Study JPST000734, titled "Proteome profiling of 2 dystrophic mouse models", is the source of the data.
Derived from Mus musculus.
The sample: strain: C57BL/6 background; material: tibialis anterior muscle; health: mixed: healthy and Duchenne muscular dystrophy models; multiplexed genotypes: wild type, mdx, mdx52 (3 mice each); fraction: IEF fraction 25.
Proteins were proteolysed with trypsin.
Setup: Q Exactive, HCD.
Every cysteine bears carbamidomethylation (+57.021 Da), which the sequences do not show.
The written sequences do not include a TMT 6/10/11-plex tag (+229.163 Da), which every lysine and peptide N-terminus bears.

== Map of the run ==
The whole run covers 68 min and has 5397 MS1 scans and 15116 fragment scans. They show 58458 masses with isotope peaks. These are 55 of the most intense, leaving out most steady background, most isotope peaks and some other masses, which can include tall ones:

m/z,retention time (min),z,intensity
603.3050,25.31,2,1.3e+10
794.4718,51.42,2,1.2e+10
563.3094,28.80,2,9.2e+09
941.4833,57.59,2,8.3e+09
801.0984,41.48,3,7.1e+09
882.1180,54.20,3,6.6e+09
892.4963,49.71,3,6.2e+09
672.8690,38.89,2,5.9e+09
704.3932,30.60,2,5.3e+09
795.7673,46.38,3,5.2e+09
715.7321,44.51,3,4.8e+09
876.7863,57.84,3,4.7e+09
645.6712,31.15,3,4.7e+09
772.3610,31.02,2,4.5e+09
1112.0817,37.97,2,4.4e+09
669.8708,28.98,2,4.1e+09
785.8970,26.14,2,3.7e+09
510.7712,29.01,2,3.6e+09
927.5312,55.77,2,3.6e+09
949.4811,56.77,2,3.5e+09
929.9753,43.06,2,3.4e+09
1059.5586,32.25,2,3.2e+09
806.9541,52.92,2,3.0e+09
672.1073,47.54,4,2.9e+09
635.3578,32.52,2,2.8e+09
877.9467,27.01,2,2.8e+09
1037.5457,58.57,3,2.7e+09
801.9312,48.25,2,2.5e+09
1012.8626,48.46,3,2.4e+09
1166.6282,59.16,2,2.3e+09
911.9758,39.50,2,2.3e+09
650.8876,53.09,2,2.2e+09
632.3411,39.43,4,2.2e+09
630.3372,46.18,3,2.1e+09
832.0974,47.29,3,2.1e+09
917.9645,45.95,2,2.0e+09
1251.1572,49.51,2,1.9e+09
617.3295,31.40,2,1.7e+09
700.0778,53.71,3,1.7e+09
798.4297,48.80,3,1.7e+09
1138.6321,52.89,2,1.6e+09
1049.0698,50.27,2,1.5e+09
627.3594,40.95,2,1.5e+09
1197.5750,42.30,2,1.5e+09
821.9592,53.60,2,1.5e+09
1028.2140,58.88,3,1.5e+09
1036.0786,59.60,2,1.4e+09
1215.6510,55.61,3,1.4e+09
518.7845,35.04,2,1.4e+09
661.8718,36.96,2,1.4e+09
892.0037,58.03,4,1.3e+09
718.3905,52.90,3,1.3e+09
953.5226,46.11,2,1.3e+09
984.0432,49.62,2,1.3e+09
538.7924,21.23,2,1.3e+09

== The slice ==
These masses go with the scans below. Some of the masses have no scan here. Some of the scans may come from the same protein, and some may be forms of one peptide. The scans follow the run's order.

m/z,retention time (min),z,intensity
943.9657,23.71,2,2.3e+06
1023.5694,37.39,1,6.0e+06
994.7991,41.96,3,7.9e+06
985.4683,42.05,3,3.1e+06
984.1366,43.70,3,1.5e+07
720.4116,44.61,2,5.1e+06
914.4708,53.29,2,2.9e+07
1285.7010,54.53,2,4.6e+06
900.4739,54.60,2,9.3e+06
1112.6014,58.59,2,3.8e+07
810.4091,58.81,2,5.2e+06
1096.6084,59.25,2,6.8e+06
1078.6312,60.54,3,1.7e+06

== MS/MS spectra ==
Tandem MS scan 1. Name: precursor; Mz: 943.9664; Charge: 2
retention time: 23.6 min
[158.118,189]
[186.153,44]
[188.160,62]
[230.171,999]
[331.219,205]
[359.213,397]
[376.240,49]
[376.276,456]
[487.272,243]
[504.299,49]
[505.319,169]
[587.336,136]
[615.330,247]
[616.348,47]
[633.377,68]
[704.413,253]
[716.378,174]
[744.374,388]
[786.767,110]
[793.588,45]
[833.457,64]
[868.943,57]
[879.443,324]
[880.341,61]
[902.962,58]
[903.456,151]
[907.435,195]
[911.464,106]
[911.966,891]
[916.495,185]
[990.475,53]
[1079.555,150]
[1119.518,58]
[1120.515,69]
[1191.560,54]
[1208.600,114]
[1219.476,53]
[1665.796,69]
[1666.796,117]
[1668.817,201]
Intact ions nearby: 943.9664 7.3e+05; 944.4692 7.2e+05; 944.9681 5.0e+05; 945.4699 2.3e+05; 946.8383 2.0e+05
Leading candidate: EQQEYM[Oxidation]EAQEK
ID confidence: 99%
Fragment ions:
230.171 → tag ion
331.219 → a1
359.213 → b1
376.276 → y1
487.272 → b2
505.319 → y2
587.336 → a3
615.330 → b3
616.348 → y3-NH3
633.377 → y3
704.413 → y4
716.378 → a4
744.374 → b4
833.457 → y5
879.443 → a5
907.435 → b5
911.966 → precursor-CH4SO 2+
916.495 → y6-CH4SO
990.475 → b6-CH4SO
1079.555 → y7-CH4SO
1119.518 → b7-CH4SO
1120.515 → b7-CH4SO M+1
1208.600 → y8-CH4SO

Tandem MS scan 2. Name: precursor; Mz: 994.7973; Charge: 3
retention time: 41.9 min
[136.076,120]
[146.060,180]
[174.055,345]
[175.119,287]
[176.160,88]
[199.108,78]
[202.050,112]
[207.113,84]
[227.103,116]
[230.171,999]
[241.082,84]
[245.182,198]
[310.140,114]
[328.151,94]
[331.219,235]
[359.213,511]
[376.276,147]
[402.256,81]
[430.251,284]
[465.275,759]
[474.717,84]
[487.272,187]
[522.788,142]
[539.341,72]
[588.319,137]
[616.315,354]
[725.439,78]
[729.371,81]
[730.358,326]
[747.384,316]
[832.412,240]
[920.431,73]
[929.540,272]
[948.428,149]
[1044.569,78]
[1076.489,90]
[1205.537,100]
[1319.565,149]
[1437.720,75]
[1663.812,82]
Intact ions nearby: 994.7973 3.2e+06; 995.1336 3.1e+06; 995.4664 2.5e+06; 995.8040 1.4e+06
Leading candidate: EAGENW[Dioxidation]QENPETYEDSFYKR
ID confidence: 90%
Fragment ions:
136.076 → Y immonium
175.119 → y1
199.108 → int PE-CO
227.103 → int PE
230.171 → tag ion
310.140 → int PET-H2O
328.151 → int PET
331.219 → a1
359.213 → b1
402.256 → a2
430.251 → b2
465.275 → y5 2+
487.272 → b3
522.788 → y6 2+
588.319 → a4
616.315 → b4
730.358 → b5
832.412 → y11 2+
920.431 → a6
929.540 → y5
948.428 → b6
1044.569 → y6
1076.489 → b7
1205.537 → b8
1319.565 → b9
1437.720 → y9
1663.812 → y11

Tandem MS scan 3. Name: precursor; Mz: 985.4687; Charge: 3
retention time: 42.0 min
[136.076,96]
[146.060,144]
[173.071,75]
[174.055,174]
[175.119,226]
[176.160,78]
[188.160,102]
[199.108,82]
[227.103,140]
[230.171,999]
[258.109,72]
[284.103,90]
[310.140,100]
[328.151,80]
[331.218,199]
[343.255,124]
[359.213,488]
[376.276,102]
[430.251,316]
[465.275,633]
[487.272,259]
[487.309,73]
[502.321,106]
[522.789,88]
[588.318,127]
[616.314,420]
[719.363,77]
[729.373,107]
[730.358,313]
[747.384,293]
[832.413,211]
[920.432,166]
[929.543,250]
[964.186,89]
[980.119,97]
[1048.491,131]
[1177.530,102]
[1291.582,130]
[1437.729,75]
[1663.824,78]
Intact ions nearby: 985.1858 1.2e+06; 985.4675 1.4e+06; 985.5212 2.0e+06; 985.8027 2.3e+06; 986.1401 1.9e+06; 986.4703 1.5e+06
Compared with scan 2, this peptide measures about 27.99 Da lighter. Shared peaks include scan 2's b5, y1, y5, y5 2+, y6 2+, y9, y11 and y11 2+. Shifted by that mass: that scan's b6 to 920.432, b7 to 1048.491, b8 to 1177.530, b9 to 1291.582.
Leading candidate: EAGENW[Trp->Kynurenin]QENPETYEDSFYKR
ID confidence: 90%
Fragment ions:
136.076 → Y immonium
175.119 → y1
199.108 → int PE-CO
227.103 → int PE
230.171 → tag ion
258.109 → int QE
310.140 → int PET-H2O
328.151 → int PET
331.218 → a1
359.213 → b1
430.251 → b2
465.275 → y5 2+
487.272 → b3
522.789 → y6 2+
588.318 → a4
616.314 → b4
719.363 → y9 2+
730.358 → b5
832.413 → y11 2+
920.432 → b6
929.543 → y5
1048.491 → b7
1177.530 → b8
1291.582 → b9
1437.729 → y9
1663.824 → y11

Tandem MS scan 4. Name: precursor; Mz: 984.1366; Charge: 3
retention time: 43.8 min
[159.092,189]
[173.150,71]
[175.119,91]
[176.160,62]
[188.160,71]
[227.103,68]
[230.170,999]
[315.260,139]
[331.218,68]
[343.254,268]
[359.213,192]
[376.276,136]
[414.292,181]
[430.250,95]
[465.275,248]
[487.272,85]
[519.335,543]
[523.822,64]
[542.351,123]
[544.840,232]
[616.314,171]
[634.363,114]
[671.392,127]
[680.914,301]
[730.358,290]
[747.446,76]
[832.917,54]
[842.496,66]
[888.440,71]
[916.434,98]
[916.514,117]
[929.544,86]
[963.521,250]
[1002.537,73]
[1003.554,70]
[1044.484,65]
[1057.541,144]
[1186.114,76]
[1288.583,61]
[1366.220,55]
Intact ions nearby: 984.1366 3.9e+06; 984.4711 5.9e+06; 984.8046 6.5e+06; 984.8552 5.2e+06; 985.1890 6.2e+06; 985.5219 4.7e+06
Against scan 3, this peptide measures about 4.00 Da lighter. The peaks in common include that scan's b1, b2, b3, b4, b5, y1, y5 and y5 2+. Moved by the same mass: scan 3's b6 to 916.434.
Leading candidate: EAGENWQENPETYEDSFYKR
ID confidence: 99%
Fragment ions:
159.092 → W immonium
175.119 → y1
230.170 → tag ion
331.218 → a1
359.213 → b1
430.250 → b2
465.275 → y5 2+
487.272 → b3
616.314 → b4
730.358 → b5
888.440 → a6
916.434 → b6
929.544 → y5

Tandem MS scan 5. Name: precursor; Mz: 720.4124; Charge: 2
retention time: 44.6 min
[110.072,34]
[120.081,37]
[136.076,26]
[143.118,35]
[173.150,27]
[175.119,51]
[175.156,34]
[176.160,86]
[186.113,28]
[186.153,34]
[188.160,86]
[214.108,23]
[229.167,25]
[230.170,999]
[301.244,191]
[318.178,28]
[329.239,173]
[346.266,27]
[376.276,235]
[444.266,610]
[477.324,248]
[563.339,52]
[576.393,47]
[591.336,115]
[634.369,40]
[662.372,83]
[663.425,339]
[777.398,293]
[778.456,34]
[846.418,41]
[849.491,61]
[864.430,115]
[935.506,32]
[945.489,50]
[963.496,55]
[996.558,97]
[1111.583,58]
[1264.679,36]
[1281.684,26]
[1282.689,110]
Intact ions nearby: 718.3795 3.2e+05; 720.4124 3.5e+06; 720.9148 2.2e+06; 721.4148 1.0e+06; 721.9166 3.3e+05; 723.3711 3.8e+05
Leading candidate: VDFADSVTK
ID confidence: 99%
Fragment ions:
120.081 → F immonium
230.170 → tag ion
301.244 → a1
329.239 → b1
376.276 → y1
444.266 → b2
477.324 → y2
563.339 → a3
576.393 → y3
591.336 → b3
662.372 → b4
663.425 → y4
777.398 → b5
778.456 → y5
846.418 → b6-H2O
849.491 → y6
864.430 → b6
935.506 → a7
945.489 → b7-H2O
963.496 → b7
996.558 → y7
1111.583 → y8

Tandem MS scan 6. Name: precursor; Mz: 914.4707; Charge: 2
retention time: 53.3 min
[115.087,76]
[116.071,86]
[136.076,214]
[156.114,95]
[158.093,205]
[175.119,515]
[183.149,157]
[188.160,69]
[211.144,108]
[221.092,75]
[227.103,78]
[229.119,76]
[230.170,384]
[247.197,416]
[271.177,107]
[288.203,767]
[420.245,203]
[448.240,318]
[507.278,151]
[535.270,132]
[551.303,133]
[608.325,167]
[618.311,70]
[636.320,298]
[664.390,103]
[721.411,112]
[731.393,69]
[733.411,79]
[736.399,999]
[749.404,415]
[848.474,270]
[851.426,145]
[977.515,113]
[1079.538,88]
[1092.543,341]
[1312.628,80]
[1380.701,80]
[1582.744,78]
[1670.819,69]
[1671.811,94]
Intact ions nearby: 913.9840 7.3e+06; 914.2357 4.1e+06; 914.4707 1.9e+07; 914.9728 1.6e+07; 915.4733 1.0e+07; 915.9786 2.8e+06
Leading candidate: W[Dioxidation]STLVEDYGVELR
ID confidence: 90%
Fragment ions:
136.076 → Y immonium
158.093 → y1-NH3
175.119 → y1
221.092 → int YG
229.119 → int VE
230.170 → tag ion
271.177 → y2-NH3
288.203 → y2
420.245 → a1
448.240 → b1
507.278 → a2
535.270 → b2
608.325 → a3
618.311 → b3-H2O
636.320 → b3
721.411 → a4
731.393 → b4-H2O
736.399 → y6
749.404 → b4
848.474 → b5
851.426 → y7
977.515 → b6
1079.538 → y9
1092.543 → b7
1312.628 → b9
1380.701 → y12

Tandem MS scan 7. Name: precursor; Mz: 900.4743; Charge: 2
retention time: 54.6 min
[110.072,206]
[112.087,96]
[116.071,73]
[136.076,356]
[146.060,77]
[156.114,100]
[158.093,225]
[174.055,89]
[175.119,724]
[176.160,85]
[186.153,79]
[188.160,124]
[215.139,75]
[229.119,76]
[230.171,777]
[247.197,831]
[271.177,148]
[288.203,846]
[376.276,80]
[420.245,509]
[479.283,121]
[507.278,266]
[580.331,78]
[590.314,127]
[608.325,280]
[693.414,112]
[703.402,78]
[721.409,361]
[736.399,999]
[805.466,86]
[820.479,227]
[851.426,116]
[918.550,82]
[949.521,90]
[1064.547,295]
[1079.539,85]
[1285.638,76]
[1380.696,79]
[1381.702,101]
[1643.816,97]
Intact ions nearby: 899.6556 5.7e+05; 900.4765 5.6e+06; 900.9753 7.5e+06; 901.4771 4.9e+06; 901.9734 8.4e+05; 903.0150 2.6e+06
Relative to scan 6, the neutral mass is about 27.99 Da lighter. Recurring here: that scan's y1, y2, y6, y7, y9 and y12. Moved by the same mass: scan 6's b1 to 420.245, b2 to 507.278, b3 to 608.325, b4 to 721.409, b5 to 820.479.
Leading candidate: W[Trp->Kynurenin]STLVEDYGVELR
ID confidence: 90%
Fragment ions:
112.087 → R-NH3 immonium
136.076 → Y immonium
158.093 → y1-NH3
175.119 → y1
215.139 → int TL
229.119 → int VE
230.171 → tag ion
271.177 → y2-NH3
288.203 → y2
420.245 → b1
479.283 → a2
507.278 → b2
580.331 → a3
590.314 → b3-H2O
608.325 → b3
693.414 → a4
703.402 → b4-H2O
721.409 → b4
736.399 → y6
820.479 → b5
851.426 → y7
949.521 → b6
1064.547 → b7
1079.539 → y9
1380.696 → y12
1381.702 → y12 M+1

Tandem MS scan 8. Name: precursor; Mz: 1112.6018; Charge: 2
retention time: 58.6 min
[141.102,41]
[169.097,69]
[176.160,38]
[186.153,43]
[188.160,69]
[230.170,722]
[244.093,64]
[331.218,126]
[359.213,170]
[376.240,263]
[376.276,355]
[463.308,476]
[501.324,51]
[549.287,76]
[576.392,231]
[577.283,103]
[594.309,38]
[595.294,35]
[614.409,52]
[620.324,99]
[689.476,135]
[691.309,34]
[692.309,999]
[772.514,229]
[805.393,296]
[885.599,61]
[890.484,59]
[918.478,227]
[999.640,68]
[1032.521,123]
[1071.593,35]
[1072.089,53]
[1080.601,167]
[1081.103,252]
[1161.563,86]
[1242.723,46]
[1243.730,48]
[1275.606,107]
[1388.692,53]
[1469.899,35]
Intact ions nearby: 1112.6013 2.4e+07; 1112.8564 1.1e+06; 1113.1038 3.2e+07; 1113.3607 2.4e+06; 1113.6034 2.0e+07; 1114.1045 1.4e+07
Leading candidate: EW[Dioxidation]DLLNENIM[Oxidation]LLSK
ID confidence: 90%
Fragment ions:
230.170 → tag ion
244.093 → int NE
331.218 → a1
359.213 → b1
376.276 → y1
463.308 → y2
549.287 → a2
576.392 → y3
577.283 → b2
689.476 → y4
692.309 → b3
772.514 → y5-CH4SO
805.393 → b4
885.599 → y6-CH4SO
890.484 → a5
918.478 → b5
999.640 → y7-CH4SO
1032.521 → b6
1080.601 → precursor-CH4SO 2+
1081.103 → precursor-CH4SO 2+ M+1
1161.563 → b7
1242.723 → y9-CH4SO
1243.730 → y9-CH4SO M+1
1275.606 → b8
1388.692 → b9

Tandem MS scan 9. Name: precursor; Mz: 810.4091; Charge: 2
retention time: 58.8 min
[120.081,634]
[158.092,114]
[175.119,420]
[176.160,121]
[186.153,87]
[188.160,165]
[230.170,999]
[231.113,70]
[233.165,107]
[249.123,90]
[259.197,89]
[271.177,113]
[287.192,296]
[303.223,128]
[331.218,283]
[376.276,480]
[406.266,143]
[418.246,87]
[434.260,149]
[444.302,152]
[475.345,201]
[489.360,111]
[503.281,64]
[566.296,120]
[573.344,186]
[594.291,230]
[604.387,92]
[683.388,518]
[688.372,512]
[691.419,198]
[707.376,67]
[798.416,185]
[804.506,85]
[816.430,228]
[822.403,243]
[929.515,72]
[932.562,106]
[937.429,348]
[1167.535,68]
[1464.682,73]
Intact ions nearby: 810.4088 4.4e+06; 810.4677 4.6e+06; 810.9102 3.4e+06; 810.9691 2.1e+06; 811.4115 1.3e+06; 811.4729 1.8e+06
Leading candidate: GFCIDDFTFLR
ID confidence: 99%
Fragment ions:
120.081 → F immonium
158.092 → y1-NH3
175.119 → y1
230.170 → tag ion
231.113 → int FT-H2O
249.123 → int FT
259.197 → a1
271.177 → y2-NH3
287.192 → b1
406.266 → a2
418.246 → y3-NH3
434.260 → b2
566.296 → a3
594.291 → b3
683.388 → y5
707.376 → b4
798.416 → y6
822.403 → b5
937.429 → b6
1167.535 → b8-H2O

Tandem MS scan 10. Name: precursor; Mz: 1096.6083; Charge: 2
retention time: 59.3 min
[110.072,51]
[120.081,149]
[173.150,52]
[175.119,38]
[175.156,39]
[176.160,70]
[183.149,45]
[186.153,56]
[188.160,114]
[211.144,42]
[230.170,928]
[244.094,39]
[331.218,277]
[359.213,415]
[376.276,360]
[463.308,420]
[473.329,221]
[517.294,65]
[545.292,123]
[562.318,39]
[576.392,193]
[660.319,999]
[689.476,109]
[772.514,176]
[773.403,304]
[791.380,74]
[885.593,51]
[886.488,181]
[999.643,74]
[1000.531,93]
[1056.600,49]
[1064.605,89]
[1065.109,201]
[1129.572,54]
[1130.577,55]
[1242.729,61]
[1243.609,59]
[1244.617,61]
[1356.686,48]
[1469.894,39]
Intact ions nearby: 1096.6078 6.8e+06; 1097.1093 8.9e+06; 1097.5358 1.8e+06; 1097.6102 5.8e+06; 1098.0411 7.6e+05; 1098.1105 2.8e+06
Against scan 8, this peptide measures about 31.99 Da lighter. Recurring here: that scan's b1, y1, y2, y3 and y4. Shifted by that mass: that scan's b2 to 545.292, b3 to 660.319, b4 to 773.403, b5 to 886.488, b6 to 1000.531.
Leading candidate: EWDLLNENIM[Oxidation]LLSK
ID confidence: 99%
Fragment ions:
230.170 → tag ion
244.094 → int NE
331.218 → a1
359.213 → b1
376.276 → y1
463.308 → y2
517.294 → a2
545.292 → b2
576.392 → y3
660.319 → b3
689.476 → y4
772.514 → y5-CH4SO
773.403 → b4
885.593 → y6-CH4SO
886.488 → b5
999.643 → y7-CH4SO
1000.531 → b6
1064.605 → precursor-CH4SO 2+
1065.109 → precursor-CH4SO 2+ M+1
1129.572 → b7
1130.577 → b7 M+1
1242.729 → y9-CH4SO
1243.609 → b8
1244.617 → b8 M+1

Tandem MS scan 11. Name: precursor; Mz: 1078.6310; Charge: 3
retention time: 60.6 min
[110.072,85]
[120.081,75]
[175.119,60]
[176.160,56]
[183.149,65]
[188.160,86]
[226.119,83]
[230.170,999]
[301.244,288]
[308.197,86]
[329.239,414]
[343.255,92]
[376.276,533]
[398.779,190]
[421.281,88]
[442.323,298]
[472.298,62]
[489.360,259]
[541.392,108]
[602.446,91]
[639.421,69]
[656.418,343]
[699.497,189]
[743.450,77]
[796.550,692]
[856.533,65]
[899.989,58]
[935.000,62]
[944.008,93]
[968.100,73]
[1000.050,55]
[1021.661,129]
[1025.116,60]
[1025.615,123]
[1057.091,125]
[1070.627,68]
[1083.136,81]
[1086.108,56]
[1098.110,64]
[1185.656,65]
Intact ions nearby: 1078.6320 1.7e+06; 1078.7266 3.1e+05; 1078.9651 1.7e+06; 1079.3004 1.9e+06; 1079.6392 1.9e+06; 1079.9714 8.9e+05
Leading candidate: VLVDSLVDDDRTLQSLLTPQPPLLK
ID confidence: 99%
Fragment ions:
226.119 → int PQ
230.170 → tag ion
301.244 → a1
308.197 → int PPL
329.239 → b1
376.276 → y1
398.779 → y5 2+
421.281 → int PPLL
442.323 → b2
489.360 → y2
541.392 → b3
602.446 → y3
656.418 → b4
699.497 → y4
743.450 → b5
796.550 → y5
856.533 → b6
899.989 → b14 2+
935.000 → b15-NH3 2+
1000.050 → b16 2+
1021.661 → y7
1025.116 → y16 2+
1025.615 → y16 2+ M+1
1070.627 → b8
1098.110 → b18-H2O 2+
1185.656 → b9

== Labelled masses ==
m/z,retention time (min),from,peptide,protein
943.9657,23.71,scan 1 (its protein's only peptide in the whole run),EQQEYM[Oxidation]EAQEK,Gbp6 (rests on one peptide)
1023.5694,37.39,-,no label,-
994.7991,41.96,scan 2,EAGENW[Dioxidation]QENPETYEDSFYKR,Cacna2d1
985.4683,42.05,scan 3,EAGENW[Trp->Kynurenin]QENPETYEDSFYKR,Cacna2d1
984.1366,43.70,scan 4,EAGENWQENPETYEDSFYKR,Cacna2d1
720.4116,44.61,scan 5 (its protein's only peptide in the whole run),VDFADSVTK,Myo1f (rests on one peptide)
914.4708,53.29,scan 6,W[Dioxidation]STLVEDYGVELR,Psmd12
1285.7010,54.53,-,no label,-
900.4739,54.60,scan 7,W[Trp->Kynurenin]STLVEDYGVELR,Psmd12
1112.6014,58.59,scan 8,EW[Dioxidation]DLLNENIM[Oxidation]LLSK,Psmd12
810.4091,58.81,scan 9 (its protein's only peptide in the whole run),GFCIDDFTFLR,Scn4a (rests on one peptide)
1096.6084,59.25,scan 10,EWDLLNENIM[Oxidation]LLSK,Psmd12
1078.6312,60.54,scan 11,VLVDSLVDDDRTLQSLLTPQPPLLK,Nup205

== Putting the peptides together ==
- Scans 6, 7, 8 and 10: 2 peptides of 26S proteasome non-ATPase regulatory subunit 12 (Psmd12, Q9D8W5). These scans cover residues 79-92 and 317-329 of its 456 residues.